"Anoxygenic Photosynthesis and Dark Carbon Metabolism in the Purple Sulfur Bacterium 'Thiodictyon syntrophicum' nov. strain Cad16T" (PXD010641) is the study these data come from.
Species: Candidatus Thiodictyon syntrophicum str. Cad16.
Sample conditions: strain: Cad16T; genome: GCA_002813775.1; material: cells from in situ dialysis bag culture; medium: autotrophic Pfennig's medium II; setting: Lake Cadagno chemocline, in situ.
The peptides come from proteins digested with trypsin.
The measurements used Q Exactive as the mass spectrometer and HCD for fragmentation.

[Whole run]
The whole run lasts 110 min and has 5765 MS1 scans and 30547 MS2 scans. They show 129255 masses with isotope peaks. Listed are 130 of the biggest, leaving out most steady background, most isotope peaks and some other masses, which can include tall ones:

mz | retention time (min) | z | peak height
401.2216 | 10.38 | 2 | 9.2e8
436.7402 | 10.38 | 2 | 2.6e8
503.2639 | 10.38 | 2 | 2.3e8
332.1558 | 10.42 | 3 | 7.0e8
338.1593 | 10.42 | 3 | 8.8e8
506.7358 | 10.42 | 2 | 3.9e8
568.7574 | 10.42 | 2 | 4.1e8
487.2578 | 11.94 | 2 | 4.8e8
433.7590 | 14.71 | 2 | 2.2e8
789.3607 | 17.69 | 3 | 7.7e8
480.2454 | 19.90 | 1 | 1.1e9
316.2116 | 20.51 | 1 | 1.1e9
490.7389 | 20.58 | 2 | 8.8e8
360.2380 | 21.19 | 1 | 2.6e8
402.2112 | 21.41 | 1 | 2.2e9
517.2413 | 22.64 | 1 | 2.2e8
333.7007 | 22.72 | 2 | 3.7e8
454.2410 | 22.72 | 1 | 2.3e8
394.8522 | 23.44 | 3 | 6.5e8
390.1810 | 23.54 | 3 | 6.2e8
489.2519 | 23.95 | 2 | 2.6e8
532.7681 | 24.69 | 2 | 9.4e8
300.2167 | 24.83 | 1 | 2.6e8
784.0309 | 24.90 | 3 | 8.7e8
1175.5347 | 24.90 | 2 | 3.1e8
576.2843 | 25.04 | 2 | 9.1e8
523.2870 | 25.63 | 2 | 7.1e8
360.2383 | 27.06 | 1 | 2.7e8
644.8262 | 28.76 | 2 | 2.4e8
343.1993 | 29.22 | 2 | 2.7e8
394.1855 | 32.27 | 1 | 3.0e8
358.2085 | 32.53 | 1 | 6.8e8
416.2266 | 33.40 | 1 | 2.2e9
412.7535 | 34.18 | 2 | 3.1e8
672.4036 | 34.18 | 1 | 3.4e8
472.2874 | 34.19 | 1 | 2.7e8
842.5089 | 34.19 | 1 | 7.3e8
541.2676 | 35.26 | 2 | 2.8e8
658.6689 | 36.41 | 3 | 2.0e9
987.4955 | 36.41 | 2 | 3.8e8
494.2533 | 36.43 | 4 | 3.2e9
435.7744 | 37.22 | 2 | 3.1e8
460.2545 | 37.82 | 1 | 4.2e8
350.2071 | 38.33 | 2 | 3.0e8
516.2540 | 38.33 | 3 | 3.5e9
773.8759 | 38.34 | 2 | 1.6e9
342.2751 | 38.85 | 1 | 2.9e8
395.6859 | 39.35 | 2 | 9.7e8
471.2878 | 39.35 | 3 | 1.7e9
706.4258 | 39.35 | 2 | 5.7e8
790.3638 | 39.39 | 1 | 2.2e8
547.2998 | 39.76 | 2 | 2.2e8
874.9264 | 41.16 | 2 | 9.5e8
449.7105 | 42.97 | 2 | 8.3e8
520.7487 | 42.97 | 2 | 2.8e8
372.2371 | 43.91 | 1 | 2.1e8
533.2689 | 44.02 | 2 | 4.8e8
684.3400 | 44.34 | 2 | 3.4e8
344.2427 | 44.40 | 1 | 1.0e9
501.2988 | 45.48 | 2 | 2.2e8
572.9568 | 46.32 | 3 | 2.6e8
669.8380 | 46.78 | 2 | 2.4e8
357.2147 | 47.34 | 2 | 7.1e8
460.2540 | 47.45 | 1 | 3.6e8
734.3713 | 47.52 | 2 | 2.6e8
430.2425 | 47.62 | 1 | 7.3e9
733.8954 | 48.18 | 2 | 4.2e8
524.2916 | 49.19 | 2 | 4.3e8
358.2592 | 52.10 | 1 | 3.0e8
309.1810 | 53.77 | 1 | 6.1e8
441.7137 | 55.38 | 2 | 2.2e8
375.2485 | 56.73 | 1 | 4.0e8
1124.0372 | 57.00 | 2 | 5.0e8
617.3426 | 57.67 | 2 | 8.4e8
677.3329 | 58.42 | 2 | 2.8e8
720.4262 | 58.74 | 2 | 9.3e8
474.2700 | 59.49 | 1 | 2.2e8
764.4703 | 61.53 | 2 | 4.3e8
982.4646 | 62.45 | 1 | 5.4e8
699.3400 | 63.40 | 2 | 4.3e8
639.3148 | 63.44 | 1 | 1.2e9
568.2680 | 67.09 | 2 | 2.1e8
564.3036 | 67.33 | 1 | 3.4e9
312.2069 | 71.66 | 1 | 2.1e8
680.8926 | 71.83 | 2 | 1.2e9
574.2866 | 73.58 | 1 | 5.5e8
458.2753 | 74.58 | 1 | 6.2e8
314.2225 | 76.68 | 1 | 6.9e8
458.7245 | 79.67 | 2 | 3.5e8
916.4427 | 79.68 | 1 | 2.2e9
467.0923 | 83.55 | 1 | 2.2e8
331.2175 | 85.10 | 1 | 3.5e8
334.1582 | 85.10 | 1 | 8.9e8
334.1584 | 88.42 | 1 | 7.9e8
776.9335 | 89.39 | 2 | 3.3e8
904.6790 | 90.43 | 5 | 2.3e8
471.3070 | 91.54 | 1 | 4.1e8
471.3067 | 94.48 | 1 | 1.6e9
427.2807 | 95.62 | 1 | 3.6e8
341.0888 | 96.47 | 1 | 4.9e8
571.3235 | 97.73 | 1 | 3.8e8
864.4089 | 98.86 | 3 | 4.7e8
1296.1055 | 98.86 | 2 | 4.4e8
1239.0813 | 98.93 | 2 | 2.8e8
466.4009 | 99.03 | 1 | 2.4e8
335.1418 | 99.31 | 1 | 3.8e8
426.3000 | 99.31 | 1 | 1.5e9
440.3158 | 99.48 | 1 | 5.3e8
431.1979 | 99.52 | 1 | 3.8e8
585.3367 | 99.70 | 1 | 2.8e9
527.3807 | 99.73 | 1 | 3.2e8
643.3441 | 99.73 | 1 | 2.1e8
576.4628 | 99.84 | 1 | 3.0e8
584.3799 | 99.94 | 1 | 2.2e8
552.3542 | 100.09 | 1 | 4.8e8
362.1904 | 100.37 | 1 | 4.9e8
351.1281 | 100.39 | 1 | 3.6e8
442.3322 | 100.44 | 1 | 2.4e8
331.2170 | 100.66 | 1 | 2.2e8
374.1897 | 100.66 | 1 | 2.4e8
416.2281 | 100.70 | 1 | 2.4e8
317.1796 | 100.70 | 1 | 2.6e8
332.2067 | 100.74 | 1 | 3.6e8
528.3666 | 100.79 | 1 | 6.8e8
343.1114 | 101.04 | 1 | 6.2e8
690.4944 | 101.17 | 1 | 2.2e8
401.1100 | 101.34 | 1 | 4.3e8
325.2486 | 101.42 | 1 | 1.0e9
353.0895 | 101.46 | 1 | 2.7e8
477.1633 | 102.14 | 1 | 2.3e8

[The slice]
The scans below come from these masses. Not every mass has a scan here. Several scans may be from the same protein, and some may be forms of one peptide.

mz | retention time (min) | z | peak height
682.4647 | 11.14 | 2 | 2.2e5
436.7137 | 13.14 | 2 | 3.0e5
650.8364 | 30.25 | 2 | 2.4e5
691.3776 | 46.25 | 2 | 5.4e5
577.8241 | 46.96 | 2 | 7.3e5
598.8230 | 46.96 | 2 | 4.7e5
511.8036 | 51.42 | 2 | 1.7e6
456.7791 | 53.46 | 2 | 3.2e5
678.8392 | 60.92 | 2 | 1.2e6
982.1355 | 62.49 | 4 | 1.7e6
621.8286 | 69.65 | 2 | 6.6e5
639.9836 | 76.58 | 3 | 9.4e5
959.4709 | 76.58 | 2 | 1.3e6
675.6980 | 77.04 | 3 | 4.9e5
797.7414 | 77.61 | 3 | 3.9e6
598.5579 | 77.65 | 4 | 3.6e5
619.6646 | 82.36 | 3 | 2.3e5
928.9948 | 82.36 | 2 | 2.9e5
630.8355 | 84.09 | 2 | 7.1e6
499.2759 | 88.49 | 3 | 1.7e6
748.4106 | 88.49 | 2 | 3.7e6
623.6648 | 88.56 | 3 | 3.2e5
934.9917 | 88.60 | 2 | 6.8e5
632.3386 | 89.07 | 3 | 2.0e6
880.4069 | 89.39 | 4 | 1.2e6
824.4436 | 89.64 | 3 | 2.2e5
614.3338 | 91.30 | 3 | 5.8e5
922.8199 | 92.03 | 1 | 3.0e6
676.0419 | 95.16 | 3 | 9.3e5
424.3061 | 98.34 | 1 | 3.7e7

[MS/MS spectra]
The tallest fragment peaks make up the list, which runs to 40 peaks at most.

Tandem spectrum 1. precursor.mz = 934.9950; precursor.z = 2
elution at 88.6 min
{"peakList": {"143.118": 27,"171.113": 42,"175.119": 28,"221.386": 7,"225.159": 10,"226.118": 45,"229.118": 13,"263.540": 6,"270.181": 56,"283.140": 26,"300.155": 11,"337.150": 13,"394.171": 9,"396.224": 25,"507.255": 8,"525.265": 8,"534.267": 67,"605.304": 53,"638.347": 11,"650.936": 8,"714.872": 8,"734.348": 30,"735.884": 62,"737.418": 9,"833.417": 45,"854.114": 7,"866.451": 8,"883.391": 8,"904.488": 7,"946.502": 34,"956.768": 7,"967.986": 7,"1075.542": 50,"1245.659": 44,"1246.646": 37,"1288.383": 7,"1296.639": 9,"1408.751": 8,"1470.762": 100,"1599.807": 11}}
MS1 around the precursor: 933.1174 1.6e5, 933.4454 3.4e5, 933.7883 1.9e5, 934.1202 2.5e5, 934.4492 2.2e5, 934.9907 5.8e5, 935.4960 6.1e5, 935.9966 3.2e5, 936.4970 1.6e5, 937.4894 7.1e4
Annotation:
| m/z | ion |
|---|---|
| 143.118 | a2 |
| 171.113 | b2 |
| 175.119 | y1 |
| 226.118 | internal PQ |
| 229.118 | internal VE |
| 270.181 | b3 |
| 283.140 | internal PQG |
| 300.155 | internal GIE |
| 396.224 | internal PQGI |
| 525.265 | internal PQGIE |
| 534.267 | y4 |
| 605.304 | y5 |
| 638.347 | internal PQGIEL |
| 734.348 | y6 |
| 735.884 | y13^2 |
| 833.417 | y7 |
| 946.502 | y8 |
| 1075.542 | y9 |
| 1245.659 | y11 |
| 1470.762 | y13 |
| 1599.807 | y14 |
Leading candidate: GIVEPQGIELVEAPFDR, 0.99
From: Probable glycine dehydrogenase (decarboxylating) subunit 1 (gcvPA, A0A2K8UD44, Candidatus Thiodictyon)

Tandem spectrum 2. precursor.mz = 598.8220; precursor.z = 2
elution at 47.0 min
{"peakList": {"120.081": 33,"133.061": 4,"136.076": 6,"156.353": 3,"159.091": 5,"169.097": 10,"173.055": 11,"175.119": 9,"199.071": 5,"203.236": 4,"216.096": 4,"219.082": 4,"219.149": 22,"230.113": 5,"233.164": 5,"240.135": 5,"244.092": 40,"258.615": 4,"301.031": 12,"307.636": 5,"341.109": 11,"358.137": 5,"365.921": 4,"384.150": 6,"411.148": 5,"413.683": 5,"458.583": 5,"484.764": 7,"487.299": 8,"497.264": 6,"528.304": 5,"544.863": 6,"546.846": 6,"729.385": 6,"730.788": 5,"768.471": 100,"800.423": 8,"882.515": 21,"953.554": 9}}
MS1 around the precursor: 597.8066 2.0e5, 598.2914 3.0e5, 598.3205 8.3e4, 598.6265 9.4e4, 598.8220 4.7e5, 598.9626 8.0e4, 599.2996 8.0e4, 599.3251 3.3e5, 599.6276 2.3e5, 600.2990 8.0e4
Annotation:
| m/z | ion |
|---|---|
| 169.097 | internal PA |
| 173.055 | b2 |
| 175.119 | y1 |
| 216.096 | a3 |
| 244.092 | b3 |
| 487.299 | y4 |
| 768.471 | y7 |
| 882.515 | y8 |
| 953.554 | y9 |
Leading candidate: DGAANPALAQLR, 0.99
From: a variant or close relative of AAA-ATPase-like domain-containing protein (THSYN_09370, A0A2K8U6C9, Candidatus Thiodictyon)

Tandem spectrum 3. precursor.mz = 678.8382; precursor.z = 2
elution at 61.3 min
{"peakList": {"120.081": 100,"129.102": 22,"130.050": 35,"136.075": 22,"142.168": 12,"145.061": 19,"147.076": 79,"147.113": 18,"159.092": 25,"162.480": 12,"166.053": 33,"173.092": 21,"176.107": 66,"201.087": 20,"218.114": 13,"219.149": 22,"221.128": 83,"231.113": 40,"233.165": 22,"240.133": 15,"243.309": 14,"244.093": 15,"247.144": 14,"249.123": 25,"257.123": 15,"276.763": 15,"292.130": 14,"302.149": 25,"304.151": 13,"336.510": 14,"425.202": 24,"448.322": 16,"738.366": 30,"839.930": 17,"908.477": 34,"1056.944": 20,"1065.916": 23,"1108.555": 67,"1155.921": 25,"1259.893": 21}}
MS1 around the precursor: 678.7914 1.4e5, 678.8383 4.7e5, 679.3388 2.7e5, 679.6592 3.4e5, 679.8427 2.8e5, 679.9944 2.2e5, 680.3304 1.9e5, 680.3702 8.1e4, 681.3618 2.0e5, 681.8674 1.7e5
Annotation:
| m/z | ion |
|---|---|
| 120.081 | immonium F |
| 129.102 | y1-H2O |
| 136.075 | immonium Y |
| 147.113 | y1 |
| 173.092 | internal TA |
| 201.087 | internal AE |
| 221.128 | a2 |
| 231.113 | b2-H2O |
| 249.123 | b2 |
| 302.149 | b3-H2O |
| 425.202 | y3 |
| 738.366 | y6 |
| 908.477 | y8 |
| 1108.555 | y10 |
Leading candidate: FTAEGIAEIDYK, 0.90
From: Small ribosomal subunit protein bS18 (rpsR, A0A2K8U8J2, Candidatus Thiodictyon)

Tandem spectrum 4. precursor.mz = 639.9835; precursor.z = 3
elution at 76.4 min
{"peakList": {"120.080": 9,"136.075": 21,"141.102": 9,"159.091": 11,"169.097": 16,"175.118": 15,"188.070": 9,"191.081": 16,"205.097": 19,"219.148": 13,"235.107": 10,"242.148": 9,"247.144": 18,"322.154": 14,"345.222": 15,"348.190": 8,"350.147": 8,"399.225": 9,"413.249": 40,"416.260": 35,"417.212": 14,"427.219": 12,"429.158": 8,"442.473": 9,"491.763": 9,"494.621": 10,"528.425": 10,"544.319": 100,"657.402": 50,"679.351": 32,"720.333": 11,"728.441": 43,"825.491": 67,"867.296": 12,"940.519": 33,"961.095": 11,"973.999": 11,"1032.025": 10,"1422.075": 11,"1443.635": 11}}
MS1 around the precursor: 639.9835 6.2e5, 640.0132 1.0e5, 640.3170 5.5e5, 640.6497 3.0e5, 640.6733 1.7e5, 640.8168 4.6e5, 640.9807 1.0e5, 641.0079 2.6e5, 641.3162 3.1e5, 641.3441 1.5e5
Annotation:
| m/z | ion |
|---|---|
| 136.075 | immonium Y |
| 141.102 | internal PA-CO |
| 159.091 | immonium W |
| 169.097 | internal PA |
| 175.118 | y1 |
| 242.148 | internal LQ |
| 322.154 | a2 |
| 345.222 | y3 |
| 350.147 | b2 |
| 413.249 | y8^2 |
| 416.260 | y4 |
| 544.319 | y5 |
| 657.402 | y6 |
| 720.333 | b6 |
| 728.441 | y7 |
| 825.491 | y8 |
| 940.519 | y9 |
Leading candidate: YWEGALEEDPALQAAVR, 0.99
From: Uncharacterized protein (THSYN_02140, A0A2K8UHM6, Candidatus Thiodictyon)

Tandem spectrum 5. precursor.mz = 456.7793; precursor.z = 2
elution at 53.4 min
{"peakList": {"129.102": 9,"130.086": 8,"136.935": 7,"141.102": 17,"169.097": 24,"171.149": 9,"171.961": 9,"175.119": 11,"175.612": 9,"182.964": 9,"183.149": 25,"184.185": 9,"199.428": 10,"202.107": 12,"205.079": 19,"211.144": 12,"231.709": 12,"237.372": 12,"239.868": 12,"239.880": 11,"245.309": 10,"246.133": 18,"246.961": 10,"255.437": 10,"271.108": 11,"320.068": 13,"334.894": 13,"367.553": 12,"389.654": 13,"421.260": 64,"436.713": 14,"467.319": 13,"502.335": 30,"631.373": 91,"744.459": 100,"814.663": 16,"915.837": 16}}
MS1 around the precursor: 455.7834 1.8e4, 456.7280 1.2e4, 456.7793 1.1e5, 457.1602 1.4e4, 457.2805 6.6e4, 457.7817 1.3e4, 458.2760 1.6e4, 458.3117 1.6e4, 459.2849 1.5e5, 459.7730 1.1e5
Annotation:
| m/z | ion |
|---|---|
| 141.102 | a2 |
| 169.097 | b2 |
| 175.119 | y1 |
| 183.149 | internal PL-CO |
| 211.144 | internal PL |
| 421.260 | y7^2 |
| 502.335 | y4 |
| 631.373 | y5 |
| 744.459 | y6 |
Leading candidate: APLETLLR, 0.99
From: Uncharacterized protein (THSYN_15795, A0A2K8U9J8, Candidatus Thiodictyon)

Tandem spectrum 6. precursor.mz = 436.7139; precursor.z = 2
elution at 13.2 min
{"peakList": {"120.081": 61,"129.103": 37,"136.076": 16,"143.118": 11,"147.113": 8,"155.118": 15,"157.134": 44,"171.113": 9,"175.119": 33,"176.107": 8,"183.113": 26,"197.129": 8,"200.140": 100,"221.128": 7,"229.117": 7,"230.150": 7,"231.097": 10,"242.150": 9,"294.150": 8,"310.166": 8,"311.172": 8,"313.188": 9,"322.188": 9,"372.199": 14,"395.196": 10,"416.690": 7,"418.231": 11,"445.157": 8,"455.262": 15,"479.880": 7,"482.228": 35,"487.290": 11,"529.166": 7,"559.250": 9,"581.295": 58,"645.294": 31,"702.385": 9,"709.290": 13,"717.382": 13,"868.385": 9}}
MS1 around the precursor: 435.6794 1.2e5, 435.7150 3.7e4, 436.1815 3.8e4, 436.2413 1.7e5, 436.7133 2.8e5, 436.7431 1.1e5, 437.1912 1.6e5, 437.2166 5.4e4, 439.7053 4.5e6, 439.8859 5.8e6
Annotation:
| m/z | ion |
|---|---|
| 129.103 | y1-H2O |
| 136.076 | immonium Y |
| 147.113 | y1 |
| 200.140 | a2 |
| 230.150 | y2-CH4SO |
| 294.150 | y2 |
| 395.196 | y3 |
| 418.231 | y4-CH4SO |
| 482.228 | y4 |
| 581.295 | y5-CH4SO |
| 645.294 | y5 |
| 709.290 | b6-NH3 |
Leading candidate: NLYSTM(+15.99)K, 0.95
From: AAA-ATPase-like domain-containing protein (THSYN_09370, A0A2K8U6C9, Candidatus Thiodictyon)

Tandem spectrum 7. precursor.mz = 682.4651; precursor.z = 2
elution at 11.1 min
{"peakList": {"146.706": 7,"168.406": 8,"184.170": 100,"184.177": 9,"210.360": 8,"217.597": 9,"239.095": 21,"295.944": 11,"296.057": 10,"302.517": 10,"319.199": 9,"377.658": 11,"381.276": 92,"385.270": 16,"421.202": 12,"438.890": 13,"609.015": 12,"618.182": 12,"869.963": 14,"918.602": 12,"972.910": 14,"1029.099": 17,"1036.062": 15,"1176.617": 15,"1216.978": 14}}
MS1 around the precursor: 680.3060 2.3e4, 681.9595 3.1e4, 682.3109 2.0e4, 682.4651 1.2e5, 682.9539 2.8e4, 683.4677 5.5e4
Annotation: no ion series assigned
Leading candidate: no confident match

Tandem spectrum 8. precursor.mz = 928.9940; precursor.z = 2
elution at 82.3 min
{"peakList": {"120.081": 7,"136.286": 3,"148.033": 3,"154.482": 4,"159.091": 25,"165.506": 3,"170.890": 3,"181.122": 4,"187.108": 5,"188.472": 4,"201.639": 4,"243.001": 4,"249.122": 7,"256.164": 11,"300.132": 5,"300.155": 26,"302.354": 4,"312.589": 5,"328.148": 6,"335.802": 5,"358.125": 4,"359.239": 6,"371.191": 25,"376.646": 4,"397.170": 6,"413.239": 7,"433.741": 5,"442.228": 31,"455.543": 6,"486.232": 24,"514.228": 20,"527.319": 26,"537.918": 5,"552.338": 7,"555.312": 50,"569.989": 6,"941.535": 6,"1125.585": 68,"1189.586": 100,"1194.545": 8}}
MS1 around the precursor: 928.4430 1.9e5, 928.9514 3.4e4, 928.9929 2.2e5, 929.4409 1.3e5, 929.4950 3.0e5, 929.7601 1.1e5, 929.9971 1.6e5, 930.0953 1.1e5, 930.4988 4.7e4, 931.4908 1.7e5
Annotation:
| m/z | ion |
|---|---|
| 256.164 | internal LAA |
| 300.155 | b3 |
| 359.239 | y3 |
| 371.191 | internal GELA |
| 413.239 | b4 |
| 527.319 | a6 |
| 555.312 | b6 |
| 1125.585 | y11-CH4SO |
| 1189.586 | y11 |
Leading candidate: IGELAAIPTGLAEM(+15.99)DIAR, 0.90
From: Probable glycine dehydrogenase (decarboxylating) subunit 1 (gcvPA, A0A2K8UD44, Candidatus Thiodictyon)

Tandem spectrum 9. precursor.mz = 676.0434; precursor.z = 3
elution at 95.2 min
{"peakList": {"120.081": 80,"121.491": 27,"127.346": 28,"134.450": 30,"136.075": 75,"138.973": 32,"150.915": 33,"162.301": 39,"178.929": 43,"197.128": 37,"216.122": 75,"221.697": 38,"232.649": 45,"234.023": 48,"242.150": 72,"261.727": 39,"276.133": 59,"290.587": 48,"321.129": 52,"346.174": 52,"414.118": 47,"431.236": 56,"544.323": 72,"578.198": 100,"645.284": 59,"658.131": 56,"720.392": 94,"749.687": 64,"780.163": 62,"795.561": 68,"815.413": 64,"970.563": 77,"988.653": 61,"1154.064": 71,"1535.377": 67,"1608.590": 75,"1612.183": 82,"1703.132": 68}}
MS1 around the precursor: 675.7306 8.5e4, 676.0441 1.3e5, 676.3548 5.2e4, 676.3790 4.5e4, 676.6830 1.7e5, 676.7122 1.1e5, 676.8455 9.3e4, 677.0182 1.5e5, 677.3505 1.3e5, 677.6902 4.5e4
Annotation:
| m/z | ion |
|---|---|
| 216.122 | y4^2 |
| 431.236 | y4 |
| 544.323 | y5 |
| 815.413 | b8 |
| 970.563 | y9 |
Leading candidate: ETTAEVAILQAEILLAQGR, 0.60
From: Uncharacterized protein (THSYN_15795, A0A2K8U9J8, Candidatus Thiodictyon), if the peptide is right

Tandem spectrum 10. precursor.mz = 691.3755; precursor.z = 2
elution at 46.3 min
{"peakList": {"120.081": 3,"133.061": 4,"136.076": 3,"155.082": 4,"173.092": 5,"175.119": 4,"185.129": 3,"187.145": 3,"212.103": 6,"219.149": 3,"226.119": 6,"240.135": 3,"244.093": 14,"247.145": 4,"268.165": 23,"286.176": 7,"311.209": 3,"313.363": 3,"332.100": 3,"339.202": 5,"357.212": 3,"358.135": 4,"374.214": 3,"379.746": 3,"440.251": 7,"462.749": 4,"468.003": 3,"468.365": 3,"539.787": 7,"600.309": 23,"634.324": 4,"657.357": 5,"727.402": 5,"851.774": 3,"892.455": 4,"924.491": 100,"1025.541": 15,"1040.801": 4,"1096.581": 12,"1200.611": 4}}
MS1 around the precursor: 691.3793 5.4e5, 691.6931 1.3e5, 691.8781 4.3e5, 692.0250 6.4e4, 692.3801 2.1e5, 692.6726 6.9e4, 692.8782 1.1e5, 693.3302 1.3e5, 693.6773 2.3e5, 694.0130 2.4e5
Annotation:
| m/z | ion |
|---|---|
| 155.082 | b2-H2O |
| 173.092 | b2 |
| 175.119 | y1 |
| 185.129 | internal LA |
| 212.103 | internal PN |
| 268.165 | b3-H2O |
| 286.176 | b3 |
| 339.202 | b4-H2O |
| 357.212 | b4 |
| 374.214 | y3 |
| 440.251 | b5-H2O |
| 462.749 | y8^2 |
| 539.787 | y10-H2O^2 |
| 600.309 | y5 |
| 924.491 | y8 |
| 1025.541 | y9 |
| 1096.581 | y10 |
Leading candidate: ATLATPNLPEAQR, 0.99
From: hydroxymethylpyrimidine kinase (THSYN_03830, A0A2K8U3R4, Candidatus Thiodictyon)

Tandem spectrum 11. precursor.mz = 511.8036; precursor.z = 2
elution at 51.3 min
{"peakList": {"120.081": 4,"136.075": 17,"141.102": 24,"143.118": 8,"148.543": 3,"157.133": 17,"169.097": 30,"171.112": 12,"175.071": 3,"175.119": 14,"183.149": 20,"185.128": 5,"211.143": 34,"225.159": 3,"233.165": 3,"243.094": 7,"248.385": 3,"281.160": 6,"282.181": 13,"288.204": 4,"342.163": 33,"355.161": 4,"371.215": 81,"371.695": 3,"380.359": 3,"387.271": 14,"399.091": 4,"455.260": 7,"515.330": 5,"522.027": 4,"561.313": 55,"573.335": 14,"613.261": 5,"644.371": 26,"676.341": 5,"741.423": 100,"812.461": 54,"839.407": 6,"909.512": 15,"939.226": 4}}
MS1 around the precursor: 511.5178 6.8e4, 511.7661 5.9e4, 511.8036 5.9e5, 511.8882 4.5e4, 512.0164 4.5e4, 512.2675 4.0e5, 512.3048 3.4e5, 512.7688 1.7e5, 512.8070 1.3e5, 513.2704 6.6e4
Annotation:
| m/z | ion |
|---|---|
| 141.102 | internal PA-CO |
| 169.097 | internal PA |
| 175.119 | y1 |
| 183.149 | a2 |
| 211.143 | b2 |
| 282.181 | b3 |
| 288.204 | y2 |
| 355.161 | internal PAAD |
| 371.215 | y7^2 |
| 387.271 | y3 |
| 455.260 | y9^2 |
| 573.335 | y5 |
| 644.371 | y6 |
| 741.423 | y7 |
| 812.461 | y8 |
| 909.512 | y9 |
Leading candidate: LPAPAADVLR, 0.99
From: Probable glycine dehydrogenase (decarboxylating) subunit 1 (gcvPA, A0A2K8UD44, Candidatus Thiodictyon)

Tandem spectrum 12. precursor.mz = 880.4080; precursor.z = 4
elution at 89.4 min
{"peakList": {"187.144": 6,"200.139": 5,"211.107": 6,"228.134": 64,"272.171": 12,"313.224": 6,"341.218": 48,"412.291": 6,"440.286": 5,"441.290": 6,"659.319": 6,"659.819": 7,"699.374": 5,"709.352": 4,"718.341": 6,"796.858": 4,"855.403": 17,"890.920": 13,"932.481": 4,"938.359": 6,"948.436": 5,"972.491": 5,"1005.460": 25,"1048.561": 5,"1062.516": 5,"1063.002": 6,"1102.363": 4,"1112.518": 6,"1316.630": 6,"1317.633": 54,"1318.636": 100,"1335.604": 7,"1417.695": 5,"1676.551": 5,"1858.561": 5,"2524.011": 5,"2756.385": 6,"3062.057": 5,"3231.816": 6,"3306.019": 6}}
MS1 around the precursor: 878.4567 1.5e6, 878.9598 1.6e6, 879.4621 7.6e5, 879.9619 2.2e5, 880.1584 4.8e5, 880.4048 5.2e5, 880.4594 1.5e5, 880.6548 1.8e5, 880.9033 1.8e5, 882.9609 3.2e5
Annotation:
| m/z | ion |
|---|---|
| 200.139 | a2 |
| 211.107 | b2-NH3 |
| 228.134 | b2 |
| 272.171 | y2 |
| 855.403 | y16^2 |
| 890.920 | y17^2 |
| 938.359 | b8 |
| 948.436 | y18^2 |
| 1005.460 | y19^2 |
| 1112.518 | y21^2 |
| 1335.604 | y12 |
Leading candidate: VQGEDDYMLEITINDAGAFVVNSGDHTSHEPR via the M+2 peak, 0.90
From: Uncharacterized protein (THSYN_02140, A0A2K8UHM6, Candidatus Thiodictyon)

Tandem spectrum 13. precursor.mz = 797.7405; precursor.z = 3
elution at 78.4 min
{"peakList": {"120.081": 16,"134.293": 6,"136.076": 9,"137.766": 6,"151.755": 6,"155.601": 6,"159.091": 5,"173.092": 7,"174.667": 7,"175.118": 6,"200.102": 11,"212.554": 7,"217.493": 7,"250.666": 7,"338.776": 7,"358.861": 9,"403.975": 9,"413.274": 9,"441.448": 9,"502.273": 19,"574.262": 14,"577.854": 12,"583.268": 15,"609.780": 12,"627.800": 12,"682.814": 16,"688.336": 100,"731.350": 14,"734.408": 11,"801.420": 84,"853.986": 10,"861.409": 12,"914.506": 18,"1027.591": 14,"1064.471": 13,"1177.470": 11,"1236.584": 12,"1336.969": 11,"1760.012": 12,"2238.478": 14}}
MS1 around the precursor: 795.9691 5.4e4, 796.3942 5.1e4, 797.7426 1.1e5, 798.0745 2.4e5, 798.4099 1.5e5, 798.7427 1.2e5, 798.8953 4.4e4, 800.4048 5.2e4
Annotation:
| m/z | ion |
|---|---|
| 120.081 | immonium F |
| 173.092 | internal TA |
| 175.118 | y1 |
| 200.102 | internal AQ |
| 502.273 | y5 |
| 574.262 | b12-H2O^2 |
| 583.268 | b12^2 |
| 609.780 | b13-H2O^2 |
| 682.814 | b14^2 |
| 688.336 | y7 |
| 731.350 | b8 |
| 801.420 | y8 |
| 914.506 | y9 |
| 1027.591 | y10 |
| 1064.471 | b11 |
Leading candidate: EHPAPAGAADFTAQLILGEGAQAR, 0.90
From: Uncharacterized protein (THSYN_02140, A0A2K8UHM6, Candidatus Thiodictyon)

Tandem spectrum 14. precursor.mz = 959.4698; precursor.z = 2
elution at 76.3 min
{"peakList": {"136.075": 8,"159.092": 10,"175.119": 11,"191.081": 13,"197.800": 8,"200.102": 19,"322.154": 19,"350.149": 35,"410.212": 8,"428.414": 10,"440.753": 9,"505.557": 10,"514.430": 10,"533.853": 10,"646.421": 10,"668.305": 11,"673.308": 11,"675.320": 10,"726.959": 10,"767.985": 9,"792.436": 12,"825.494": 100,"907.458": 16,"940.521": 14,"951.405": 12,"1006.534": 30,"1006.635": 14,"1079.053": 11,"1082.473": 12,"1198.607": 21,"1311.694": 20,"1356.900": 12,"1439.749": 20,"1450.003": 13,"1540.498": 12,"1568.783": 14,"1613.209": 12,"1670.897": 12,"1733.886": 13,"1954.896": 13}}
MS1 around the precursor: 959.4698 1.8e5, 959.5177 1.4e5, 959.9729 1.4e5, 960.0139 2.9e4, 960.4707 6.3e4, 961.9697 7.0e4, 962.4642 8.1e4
The same neutral mass as scan 4, at another charge and at about the same time. Shared peaks include that scan's b2, y1, y8 and y9.
Annotation:
| m/z | ion |
|---|---|
| 136.075 | immonium Y |
| 159.092 | immonium W |
| 175.119 | y1 |
| 200.102 | internal QA |
| 322.154 | a2 |
| 350.149 | b2 |
| 825.494 | y8 |
| 940.521 | y9 |
| 1198.607 | y11 |
| 1311.694 | y12 |
| 1439.749 | y14 |
| 1568.783 | y15 |
Leading candidate: YWEGALEEDPALQAAVR, 0.90
From: Uncharacterized protein (THSYN_02140, A0A2K8UHM6, Candidatus Thiodictyon)

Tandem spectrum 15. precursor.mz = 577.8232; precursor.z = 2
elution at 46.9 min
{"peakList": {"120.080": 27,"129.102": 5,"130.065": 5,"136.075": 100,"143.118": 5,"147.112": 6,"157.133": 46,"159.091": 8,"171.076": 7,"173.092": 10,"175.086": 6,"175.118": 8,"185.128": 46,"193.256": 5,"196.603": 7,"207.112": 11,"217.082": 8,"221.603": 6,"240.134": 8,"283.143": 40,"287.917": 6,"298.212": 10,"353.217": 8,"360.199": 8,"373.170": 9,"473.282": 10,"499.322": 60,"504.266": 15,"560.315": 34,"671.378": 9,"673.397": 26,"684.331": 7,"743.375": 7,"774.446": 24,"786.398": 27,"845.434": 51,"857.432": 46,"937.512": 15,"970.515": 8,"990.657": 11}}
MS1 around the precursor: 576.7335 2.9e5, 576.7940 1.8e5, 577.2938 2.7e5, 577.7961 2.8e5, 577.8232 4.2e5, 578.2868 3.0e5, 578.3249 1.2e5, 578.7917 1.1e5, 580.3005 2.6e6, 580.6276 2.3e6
Annotation:
| m/z | ion |
|---|---|
| 129.102 | y1-H2O |
| 147.112 | y1 |
| 157.133 | a2 |
| 185.128 | b2 |
| 240.134 | internal PAA |
| 298.212 | b3 |
| 353.217 | internal PAAI |
| 499.322 | y5 |
| 671.378 | y7 |
| 786.398 | y8 |
| 857.432 | y9 |
| 970.515 | y10 |
Leading candidate: ALIADGDPAAIK, 0.99
From: hydroxymethylpyrimidine kinase (THSYN_03830, A0A2K8U3R4, Candidatus Thiodictyon)

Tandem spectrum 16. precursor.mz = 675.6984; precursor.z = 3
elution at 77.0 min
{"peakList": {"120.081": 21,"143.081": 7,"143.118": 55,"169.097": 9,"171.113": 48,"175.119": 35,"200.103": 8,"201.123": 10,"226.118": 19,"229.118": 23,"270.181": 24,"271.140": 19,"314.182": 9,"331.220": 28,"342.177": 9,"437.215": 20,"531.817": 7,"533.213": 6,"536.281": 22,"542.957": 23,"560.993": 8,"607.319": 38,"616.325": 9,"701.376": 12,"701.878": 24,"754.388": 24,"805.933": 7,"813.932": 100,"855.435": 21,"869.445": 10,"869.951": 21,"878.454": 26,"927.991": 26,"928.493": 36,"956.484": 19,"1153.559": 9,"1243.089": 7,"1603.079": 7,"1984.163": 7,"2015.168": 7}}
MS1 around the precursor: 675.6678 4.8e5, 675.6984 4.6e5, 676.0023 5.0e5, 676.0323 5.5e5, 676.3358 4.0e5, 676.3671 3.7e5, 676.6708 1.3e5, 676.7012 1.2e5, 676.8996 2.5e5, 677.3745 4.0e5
Against scan 1, the neutral mass is about 156.10 Da heavier. The peaks in common include scan 1's b2, b3 and y1. Moved by the same mass, divided by the ion's charge: scan 1's y13^2 to 813.932 (y14^2 here).
Annotation:
| m/z | ion |
|---|---|
| 120.081 | immonium F |
| 143.118 | a2 |
| 169.097 | internal AP |
| 171.113 | b2 |
| 175.119 | y1 |
| 201.123 | internal VE-CO |
| 226.118 | internal PQ |
| 229.118 | internal VE |
| 270.181 | b3 |
| 331.220 | y2 |
| 437.215 | y7-NH3^2 |
| 616.325 | y10^2 |
| 701.376 | y12^2 |
| 813.932 | y14^2 |
| 869.445 | y15-H2O^2 |
| 869.951 | y15-H2O^2+i |
| 878.454 | y15^2 |
| 927.991 | y16^2 |
| 928.493 | y16^2+i |
Leading candidate: GIVEPQGIELVEAPFDRR, 0.90
From: Probable glycine dehydrogenase (decarboxylating) subunit 1 (gcvPA, A0A2K8UD44, Candidatus Thiodictyon)
Likely also present: AAAGAPMGGVANTTTFAVFDR/3 at m/z 675.67, with b2 143.081, b4 271.140, b5 342.177, y4 536.281, y5 607.319, y6 754.388, y7 855.435, y8 956.484

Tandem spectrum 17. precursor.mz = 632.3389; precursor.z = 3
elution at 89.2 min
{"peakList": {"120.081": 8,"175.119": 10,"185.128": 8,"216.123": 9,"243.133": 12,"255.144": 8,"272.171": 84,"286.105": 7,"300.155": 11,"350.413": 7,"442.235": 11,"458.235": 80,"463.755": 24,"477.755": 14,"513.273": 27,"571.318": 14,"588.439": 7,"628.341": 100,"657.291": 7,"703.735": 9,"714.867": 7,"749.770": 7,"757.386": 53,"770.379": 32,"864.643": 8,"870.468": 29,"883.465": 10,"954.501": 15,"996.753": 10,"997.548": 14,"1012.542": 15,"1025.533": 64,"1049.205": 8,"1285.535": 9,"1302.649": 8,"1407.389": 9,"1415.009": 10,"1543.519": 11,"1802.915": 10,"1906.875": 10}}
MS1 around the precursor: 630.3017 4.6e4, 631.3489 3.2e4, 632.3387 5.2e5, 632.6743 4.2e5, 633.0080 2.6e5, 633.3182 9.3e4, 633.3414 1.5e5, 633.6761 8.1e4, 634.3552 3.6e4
Annotation:
| m/z | ion |
|---|---|
| 175.119 | y1 |
| 185.128 | internal LA |
| 243.133 | internal LE |
| 255.144 | y2-NH3 |
| 272.171 | y2 |
| 300.155 | internal LEG |
| 442.235 | b7^2 |
| 458.235 | y4 |
| 477.755 | b8^2 |
| 513.273 | b9^2 |
| 571.318 | y5 |
| 628.341 | y6 |
| 657.291 | b5 |
| 757.386 | y7 |
| 770.379 | b6 |
| 870.468 | y8 |
| 883.465 | b7 |
| 954.501 | b8 |
| 997.548 | a9 |
| 1012.542 | y10 |
| 1025.533 | b9 |
Leading candidate: DQREQLLAALEGLGEPR, 0.99
From: Uncharacterized protein (THSYN_02140, A0A2K8UHM6, Candidatus Thiodictyon)

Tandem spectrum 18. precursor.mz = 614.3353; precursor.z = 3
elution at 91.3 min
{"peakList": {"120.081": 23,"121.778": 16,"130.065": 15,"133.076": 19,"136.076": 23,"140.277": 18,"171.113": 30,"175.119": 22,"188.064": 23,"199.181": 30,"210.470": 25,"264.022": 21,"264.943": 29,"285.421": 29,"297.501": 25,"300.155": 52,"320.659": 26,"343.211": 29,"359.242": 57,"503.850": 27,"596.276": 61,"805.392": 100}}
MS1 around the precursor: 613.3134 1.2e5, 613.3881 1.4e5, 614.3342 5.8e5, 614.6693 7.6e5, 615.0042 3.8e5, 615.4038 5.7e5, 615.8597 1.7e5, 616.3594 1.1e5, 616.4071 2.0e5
Annotation:
| m/z | ion |
|---|---|
| 171.113 | b2 |
| 175.119 | y1 |
| 300.155 | b3 |
| 359.242 | y3 |
| 805.392 | y7 |
Leading candidate: IGELAAIPTGLAEMDIAR, 0.90
From: Probable glycine dehydrogenase (decarboxylating) subunit 1 (gcvPA, A0A2K8UD44, Candidatus Thiodictyon)

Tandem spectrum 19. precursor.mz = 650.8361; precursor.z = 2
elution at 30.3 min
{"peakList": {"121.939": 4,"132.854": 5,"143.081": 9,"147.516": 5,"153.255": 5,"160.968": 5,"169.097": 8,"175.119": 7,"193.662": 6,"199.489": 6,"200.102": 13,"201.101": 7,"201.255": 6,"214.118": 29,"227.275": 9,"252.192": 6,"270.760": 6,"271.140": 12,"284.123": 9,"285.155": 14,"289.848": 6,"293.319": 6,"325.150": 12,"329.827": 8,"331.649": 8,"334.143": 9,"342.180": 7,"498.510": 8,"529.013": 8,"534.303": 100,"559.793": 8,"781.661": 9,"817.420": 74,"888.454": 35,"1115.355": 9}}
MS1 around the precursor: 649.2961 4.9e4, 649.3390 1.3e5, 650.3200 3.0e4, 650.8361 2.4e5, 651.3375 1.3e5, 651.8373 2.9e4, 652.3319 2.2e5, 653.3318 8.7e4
Annotation:
| m/z | ion |
|---|---|
| 143.081 | b2 |
| 169.097 | internal AP |
| 175.119 | y1 |
| 200.102 | internal AQ |
| 214.118 | b3 |
| 271.140 | internal AAQ |
| 284.123 | internal PAD |
| 285.155 | b4 |
| 342.180 | internal AAAQ |
| 534.303 | y4 |
| 817.420 | y7 |
| 888.454 | y8 |
Leading candidate: AAAAQAPADPVYR, 0.99
From: Uncharacterized protein (THSYN_15795, A0A2K8U9J8, Candidatus Thiodictyon)

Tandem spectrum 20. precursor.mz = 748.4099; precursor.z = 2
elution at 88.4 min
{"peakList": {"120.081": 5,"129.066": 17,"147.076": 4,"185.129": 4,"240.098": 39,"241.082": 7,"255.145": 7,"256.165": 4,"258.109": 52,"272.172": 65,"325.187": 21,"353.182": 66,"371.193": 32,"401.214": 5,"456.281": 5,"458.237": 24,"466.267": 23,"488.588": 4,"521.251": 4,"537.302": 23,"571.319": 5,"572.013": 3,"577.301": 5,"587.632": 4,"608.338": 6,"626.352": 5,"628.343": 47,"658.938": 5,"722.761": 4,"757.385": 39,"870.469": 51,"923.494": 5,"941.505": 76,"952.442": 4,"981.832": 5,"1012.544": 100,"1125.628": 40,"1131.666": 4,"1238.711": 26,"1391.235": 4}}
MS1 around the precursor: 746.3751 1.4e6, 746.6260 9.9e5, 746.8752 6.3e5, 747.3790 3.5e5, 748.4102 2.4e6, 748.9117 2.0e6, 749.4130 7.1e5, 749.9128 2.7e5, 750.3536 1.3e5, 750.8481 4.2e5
Compared with scan 17, the neutral mass is about 399.19 Da lighter. The peaks in common include scan 17's y2, y4, y5, y6, y7, y8 and y10. Shifted by that mass: scan 17's b5 to 258.109 (b2 here), b6 to 371.193 (b3 here), b9 to 626.352 (b6 here).
Annotation:
| m/z | ion |
|---|---|
| 185.129 | internal LA |
| 240.098 | b2-H2O |
| 241.082 | b2-NH3 |
| 255.145 | y2-NH3 |
| 256.165 | internal LAA |
| 258.109 | b2 |
| 272.172 | y2 |
| 353.182 | b3-H2O |
| 371.193 | b3 |
| 401.214 | y3 |
| 458.237 | y4 |
| 466.267 | b4-H2O |
| 537.302 | b5-H2O |
| 571.319 | y5 |
| 608.338 | b6-H2O |
| 626.352 | b6 |
| 628.343 | y6 |
| 757.385 | y7 |
| 870.469 | y8 |
| 923.494 | y9-H2O |
| 941.505 | y9 |
| 1012.544 | y10 |
| 1125.628 | y11 |
| 1238.711 | y12 |
Leading candidate: EQLLAALEGLGEPR, 0.99
From: Uncharacterized protein (THSYN_02140, A0A2K8UHM6, Candidatus Thiodictyon)

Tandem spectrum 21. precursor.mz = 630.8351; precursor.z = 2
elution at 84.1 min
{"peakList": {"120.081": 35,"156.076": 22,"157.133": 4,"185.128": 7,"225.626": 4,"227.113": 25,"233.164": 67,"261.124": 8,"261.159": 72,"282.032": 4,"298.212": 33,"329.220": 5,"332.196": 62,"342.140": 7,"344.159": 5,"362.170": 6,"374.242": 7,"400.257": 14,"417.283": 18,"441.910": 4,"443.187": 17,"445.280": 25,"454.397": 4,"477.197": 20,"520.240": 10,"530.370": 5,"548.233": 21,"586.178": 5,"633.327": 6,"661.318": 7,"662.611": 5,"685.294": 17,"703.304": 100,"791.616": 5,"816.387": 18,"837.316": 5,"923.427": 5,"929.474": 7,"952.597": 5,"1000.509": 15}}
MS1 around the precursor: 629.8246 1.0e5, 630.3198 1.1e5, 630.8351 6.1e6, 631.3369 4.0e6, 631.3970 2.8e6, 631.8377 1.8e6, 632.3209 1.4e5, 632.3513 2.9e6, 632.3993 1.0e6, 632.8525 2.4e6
Annotation:
| m/z | ion |
|---|---|
| 120.081 | immonium F |
| 156.076 | y1 |
| 157.133 | internal LA-CO |
| 185.128 | internal LA |
| 227.113 | y2 |
| 233.164 | a2 |
| 261.124 | internal PY |
| 261.159 | b2 |
| 298.212 | internal LAL |
| 332.196 | b3 |
| 342.140 | y3 |
| 344.159 | internal PYT-H2O |
| 362.170 | internal PYT |
| 417.283 | a4 |
| 443.187 | y4 |
| 445.280 | b4 |
| 477.197 | internal PYTD |
| 548.233 | internal PYTDA |
| 685.294 | y6-H2O |
| 703.304 | y6 |
| 816.387 | y7 |
| 929.474 | y8 |
| 1000.509 | y9 |
Leading candidate: FLALLPYTDAH, 0.99
From: Small ribosomal subunit protein bS18 (rpsR, A0A2K8U8J2, Candidatus Thiodictyon)

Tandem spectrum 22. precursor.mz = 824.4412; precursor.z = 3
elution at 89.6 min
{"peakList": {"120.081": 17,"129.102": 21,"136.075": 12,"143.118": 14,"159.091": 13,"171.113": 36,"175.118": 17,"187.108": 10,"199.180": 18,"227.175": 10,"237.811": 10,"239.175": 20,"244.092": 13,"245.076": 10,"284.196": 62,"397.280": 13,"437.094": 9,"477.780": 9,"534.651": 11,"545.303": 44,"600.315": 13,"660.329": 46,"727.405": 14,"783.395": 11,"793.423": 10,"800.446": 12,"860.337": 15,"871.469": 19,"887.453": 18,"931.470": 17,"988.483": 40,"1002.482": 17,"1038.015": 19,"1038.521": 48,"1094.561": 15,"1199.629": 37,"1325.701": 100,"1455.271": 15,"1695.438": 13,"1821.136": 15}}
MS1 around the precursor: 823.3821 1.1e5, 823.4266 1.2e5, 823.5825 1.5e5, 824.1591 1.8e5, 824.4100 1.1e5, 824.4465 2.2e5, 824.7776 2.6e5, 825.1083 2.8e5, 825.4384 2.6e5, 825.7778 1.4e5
Annotation:
| m/z | ion |
|---|---|
| 136.075 | immonium Y |
| 143.118 | a2 |
| 171.113 | b2 |
| 175.118 | y1 |
| 199.180 | internal IL-CO |
| 227.175 | internal IL |
| 244.092 | internal DQ |
| 245.076 | internal DE |
| 284.196 | b3 |
| 397.280 | b4 |
| 545.303 | y4 |
| 660.329 | y5 |
| 727.405 | y12^2 |
| 887.453 | y7 |
| 988.483 | y16^2 |
| 1002.482 | y8 |
| 1038.015 | y17^2 |
| 1094.561 | y18^2 |
| 1325.701 | y11 |
Leading candidate: VAILVDEYDKPILDNIDQLER, 0.99
From: AAA-ATPase-like domain-containing protein (THSYN_09370, A0A2K8U6C9, Candidatus Thiodictyon)

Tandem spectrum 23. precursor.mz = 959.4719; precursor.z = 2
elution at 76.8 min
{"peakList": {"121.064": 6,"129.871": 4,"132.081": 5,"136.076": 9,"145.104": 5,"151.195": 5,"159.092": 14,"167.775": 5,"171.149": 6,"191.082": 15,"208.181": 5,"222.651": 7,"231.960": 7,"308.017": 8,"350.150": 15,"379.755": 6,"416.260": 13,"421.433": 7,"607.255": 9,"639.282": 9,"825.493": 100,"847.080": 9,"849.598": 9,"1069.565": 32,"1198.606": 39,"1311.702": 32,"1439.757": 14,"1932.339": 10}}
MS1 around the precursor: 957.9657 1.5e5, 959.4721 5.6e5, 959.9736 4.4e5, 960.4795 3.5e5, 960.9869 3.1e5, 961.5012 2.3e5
The same neutral mass as scan 4, in a different charge state and at about the same time. Shared peaks include that scan's b2, y4 and y8.
Annotation:
| m/z | ion |
|---|---|
| 136.076 | immonium Y |
| 159.092 | immonium W |
| 350.150 | b2 |
| 416.260 | y4 |
| 607.255 | b5 |
| 825.493 | y8 |
| 1069.565 | y10 |
| 1198.606 | y11 |
| 1311.702 | y12 |
| 1439.757 | y14 |
Leading candidate: YWEGALEEDPALQAAVR, 0.90
From: Uncharacterized protein (THSYN_02140, A0A2K8UHM6, Candidatus Thiodictyon)

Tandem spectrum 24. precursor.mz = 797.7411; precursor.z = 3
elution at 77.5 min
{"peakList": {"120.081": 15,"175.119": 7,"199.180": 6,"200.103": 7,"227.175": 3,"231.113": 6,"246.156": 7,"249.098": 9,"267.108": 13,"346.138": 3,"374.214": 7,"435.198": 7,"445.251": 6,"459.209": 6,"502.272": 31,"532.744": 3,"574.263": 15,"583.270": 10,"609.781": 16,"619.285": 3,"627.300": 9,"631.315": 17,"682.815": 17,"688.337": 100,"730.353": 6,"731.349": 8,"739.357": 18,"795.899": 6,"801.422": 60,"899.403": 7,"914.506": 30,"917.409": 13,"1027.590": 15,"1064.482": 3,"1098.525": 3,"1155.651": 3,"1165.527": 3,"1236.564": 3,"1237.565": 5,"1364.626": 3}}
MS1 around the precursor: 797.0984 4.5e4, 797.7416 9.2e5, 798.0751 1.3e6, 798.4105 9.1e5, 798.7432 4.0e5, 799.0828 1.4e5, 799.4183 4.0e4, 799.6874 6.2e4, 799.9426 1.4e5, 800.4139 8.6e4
Same precursor as scan 13. The peaks in common include that scan's b12^2, b14^2, y1, y5, y7, y8, y9 and y10.
Annotation:
| m/z | ion |
|---|---|
| 120.081 | immonium F |
| 175.119 | y1 |
| 199.180 | internal LI-CO |
| 200.103 | internal AQ |
| 227.175 | internal LI |
| 246.156 | y2 |
| 249.098 | b2-H2O |
| 267.108 | b2 |
| 374.214 | y3 |
| 435.198 | b4 |
| 445.251 | y4 |
| 459.209 | b10^2 |
| 502.272 | y5 |
| 532.744 | b11^2 |
| 574.263 | b12-H2O^2 |
| 583.270 | b12^2 |
| 609.781 | b13-H2O^2 |
| 631.315 | y6 |
| 682.815 | b14^2 |
| 688.337 | y7 |
| 730.353 | b15-H2O^2 |
| 731.349 | b8 |
| 739.357 | b15^2 |
| 795.899 | b16^2 |
| 801.422 | y8 |
| 899.403 | b10-H2O |
| 914.506 | y9 |
| 917.409 | b10 |
| 1027.590 | y10 |
| 1064.482 | b11 |
| 1155.651 | y11 |
| 1165.527 | b12 |
| 1236.564 | b13 |
| 1364.626 | b14 |
Leading candidate: EHPAPAGAADFTAQLILGEGAQAR, 0.99
From: Uncharacterized protein (THSYN_02140, A0A2K8UHM6, Candidatus Thiodictyon)

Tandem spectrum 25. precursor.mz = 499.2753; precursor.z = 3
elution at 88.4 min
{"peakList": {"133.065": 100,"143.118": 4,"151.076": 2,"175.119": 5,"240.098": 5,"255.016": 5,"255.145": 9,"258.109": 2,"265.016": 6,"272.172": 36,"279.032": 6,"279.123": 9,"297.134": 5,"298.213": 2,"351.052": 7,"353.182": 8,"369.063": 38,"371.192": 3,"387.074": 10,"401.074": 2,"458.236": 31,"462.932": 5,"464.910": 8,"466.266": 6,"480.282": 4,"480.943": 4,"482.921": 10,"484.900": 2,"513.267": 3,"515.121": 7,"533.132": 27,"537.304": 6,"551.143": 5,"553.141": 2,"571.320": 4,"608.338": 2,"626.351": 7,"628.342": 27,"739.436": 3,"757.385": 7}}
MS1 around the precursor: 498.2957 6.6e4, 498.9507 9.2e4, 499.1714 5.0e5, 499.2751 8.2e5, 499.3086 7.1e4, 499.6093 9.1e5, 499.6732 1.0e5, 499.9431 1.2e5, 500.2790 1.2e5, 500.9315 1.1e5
Same neutral mass as scan 20, at another charge and at about the same time. Shared peaks include that scan's b2, b3, b6, y2, y4, y5, y6 and y7.
Annotation:
| m/z | ion |
|---|---|
| 175.119 | y1 |
| 240.098 | b2-H2O |
| 255.145 | y2-NH3 |
| 258.109 | b2 |
| 272.172 | y2 |
| 298.213 | internal LLA |
| 353.182 | b3-H2O |
| 371.192 | b3 |
| 458.236 | y4 |
| 466.266 | b4-H2O |
| 537.304 | b5-H2O |
| 571.320 | y5 |
| 608.338 | b6-H2O |
| 626.351 | b6 |
| 628.342 | y6 |
| 739.436 | b7 |
| 757.385 | y7 |
Leading candidate: EQLLAALEGLGEPR, 0.99
From: Uncharacterized protein (THSYN_02140, A0A2K8UHM6, Candidatus Thiodictyon)

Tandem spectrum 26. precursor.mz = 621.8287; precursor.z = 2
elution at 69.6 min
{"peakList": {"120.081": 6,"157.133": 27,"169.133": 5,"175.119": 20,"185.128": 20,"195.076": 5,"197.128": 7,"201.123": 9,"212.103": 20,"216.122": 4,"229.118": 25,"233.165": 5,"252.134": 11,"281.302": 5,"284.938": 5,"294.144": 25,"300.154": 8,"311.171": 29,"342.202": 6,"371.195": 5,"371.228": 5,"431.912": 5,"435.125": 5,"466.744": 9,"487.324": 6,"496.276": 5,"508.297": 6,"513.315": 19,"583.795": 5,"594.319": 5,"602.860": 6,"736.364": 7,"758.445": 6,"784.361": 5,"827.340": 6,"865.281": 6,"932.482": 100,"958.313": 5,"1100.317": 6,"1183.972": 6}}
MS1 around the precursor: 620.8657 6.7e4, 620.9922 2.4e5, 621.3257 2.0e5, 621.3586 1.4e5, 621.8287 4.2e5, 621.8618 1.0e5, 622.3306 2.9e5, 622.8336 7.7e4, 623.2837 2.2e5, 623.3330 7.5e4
Annotation:
| m/z | ion |
|---|---|
| 120.081 | immonium F |
| 157.133 | internal AL-CO |
| 169.133 | internal PV-CO |
| 175.119 | y1 |
| 185.128 | internal AL |
| 195.076 | b2-NH3 |
| 197.128 | internal PV |
| 212.103 | b2 |
| 294.144 | b3-NH3 |
| 300.154 | internal DAL |
| 311.171 | b3 |
| 466.744 | y8^2 |
| 496.276 | internal PVDAL |
| 736.364 | y6 |
| 932.482 | y8 |
Leading candidate: NPVPVDALFDR, 0.75
From: Putative restriction endonuclease domain-containing protein (THSYN_10900, A0A2K8U8P0, Candidatus Thiodictyon), if the peptide is right

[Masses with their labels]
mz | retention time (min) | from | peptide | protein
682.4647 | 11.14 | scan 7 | unknown | -
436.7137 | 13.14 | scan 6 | NLYSTM(+15.99)K | AAA-ATPase-like domain-containing protein (A0A2K8U6C9)
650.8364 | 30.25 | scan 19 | AAAAQAPADPVYR | Uncharacterized protein (A0A2K8U9J8)
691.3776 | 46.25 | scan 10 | ATLATPNLPEAQR | hydroxymethylpyrimidine kinase (A0A2K8U3R4)
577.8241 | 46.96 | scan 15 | ALIADGDPAAIK | hydroxymethylpyrimidine kinase (A0A2K8U3R4)
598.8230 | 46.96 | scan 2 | DGAANPALAQLR | a variant or close relative of AAA-ATPase-like domain-containing protein (A0A2K8U6C9)
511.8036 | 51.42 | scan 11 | LPAPAADVLR | gcvPA
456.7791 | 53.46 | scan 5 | APLETLLR | Uncharacterized protein (A0A2K8U9J8)
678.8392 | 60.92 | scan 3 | FTAEGIAEIDYK | rpsR
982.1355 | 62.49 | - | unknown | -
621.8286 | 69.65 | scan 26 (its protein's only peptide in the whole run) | NPVPVDALFDR (uncertain) | Putative restriction endonuclease domain-containing protein (A0A2K8U8P0), if the peptide is right (rests on one peptide)
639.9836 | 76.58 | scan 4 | YWEGALEEDPALQAAVR | Uncharacterized protein (A0A2K8UHM6)
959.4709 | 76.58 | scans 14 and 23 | YWEGALEEDPALQAAVR | Uncharacterized protein (A0A2K8UHM6)
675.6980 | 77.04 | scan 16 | GIVEPQGIELVEAPFDRR | gcvPA
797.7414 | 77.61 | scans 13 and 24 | EHPAPAGAADFTAQLILGEGAQAR | Uncharacterized protein (A0A2K8UHM6)
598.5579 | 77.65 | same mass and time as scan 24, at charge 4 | EHPAPAGAADFTAQLILGEGAQAR | Uncharacterized protein (A0A2K8UHM6)
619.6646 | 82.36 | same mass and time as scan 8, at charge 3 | IGELAAIPTGLAEM(+15.99)DIAR | gcvPA
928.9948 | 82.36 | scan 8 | IGELAAIPTGLAEM(+15.99)DIAR | gcvPA
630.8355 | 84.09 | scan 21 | FLALLPYTDAH | rpsR
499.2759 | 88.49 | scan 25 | EQLLAALEGLGEPR | Uncharacterized protein (A0A2K8UHM6)
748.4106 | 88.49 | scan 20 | EQLLAALEGLGEPR | Uncharacterized protein (A0A2K8UHM6)
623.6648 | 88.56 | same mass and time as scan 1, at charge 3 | GIVEPQGIELVEAPFDR | gcvPA
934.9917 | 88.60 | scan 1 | GIVEPQGIELVEAPFDR | gcvPA
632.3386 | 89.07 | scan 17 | DQREQLLAALEGLGEPR | Uncharacterized protein (A0A2K8UHM6)
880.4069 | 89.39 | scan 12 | VQGEDDYMLEITINDAGAFVVNSGDHTSHEPR via the M+2 peak | Uncharacterized protein (A0A2K8UHM6)
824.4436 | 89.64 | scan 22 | VAILVDEYDKPILDNIDQLER | AAA-ATPase-like domain-containing protein (A0A2K8U6C9)
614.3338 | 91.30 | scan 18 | IGELAAIPTGLAEMDIAR | gcvPA
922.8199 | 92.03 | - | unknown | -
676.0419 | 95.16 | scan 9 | ETTAEVAILQAEILLAQGR (uncertain) | Uncharacterized protein (A0A2K8U9J8), if the peptide is right
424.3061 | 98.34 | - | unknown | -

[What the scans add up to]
- Scans 1, 8, 11, 16 and 18: 4 peptides of Probable glycine dehydrogenase (decarboxylating) subunit 1 (gcvPA, A0A2K8UD44, Candidatus Thiodictyon). These scans cover residues 36-53, 172-189 and 395-404 of its 459 residues.
- Scans 2, 6 and 22: 3 peptides of AAA-ATPase-like domain-containing protein (THSYN_09370, A0A2K8U6C9, Candidatus Thiodictyon) or of its close relatives.
- Scans 3 and 21: 2 peptides of Small ribosomal subunit protein bS18 (rpsR, A0A2K8U8J2, Candidatus Thiodictyon). These scans cover residues 16-27 and 67-77 of its 77 residues.
- Scans 4, 12, 13, 14, 17, 20, 23, 24 and 25: 5 peptides of Uncharacterized protein (THSYN_02140, A0A2K8UHM6, Candidatus Thiodictyon). These scans cover residues 5-36, 43-83 and 87-103 of its 108 residues.
- Scans 5 and 19: 2 peptides of Uncharacterized protein (THSYN_15795, A0A2K8U9J8, Candidatus Thiodictyon). These scans cover residues 536-543 and 747-759 of its 939 residues. Scan 9 may belong here too.
- Scans 10 and 15: 2 peptides of hydroxymethylpyrimidine kinase (THSYN_03830, A0A2K8U3R4, Candidatus Thiodictyon). These scans cover residues 70-81 and 137-149 of its 272 residues.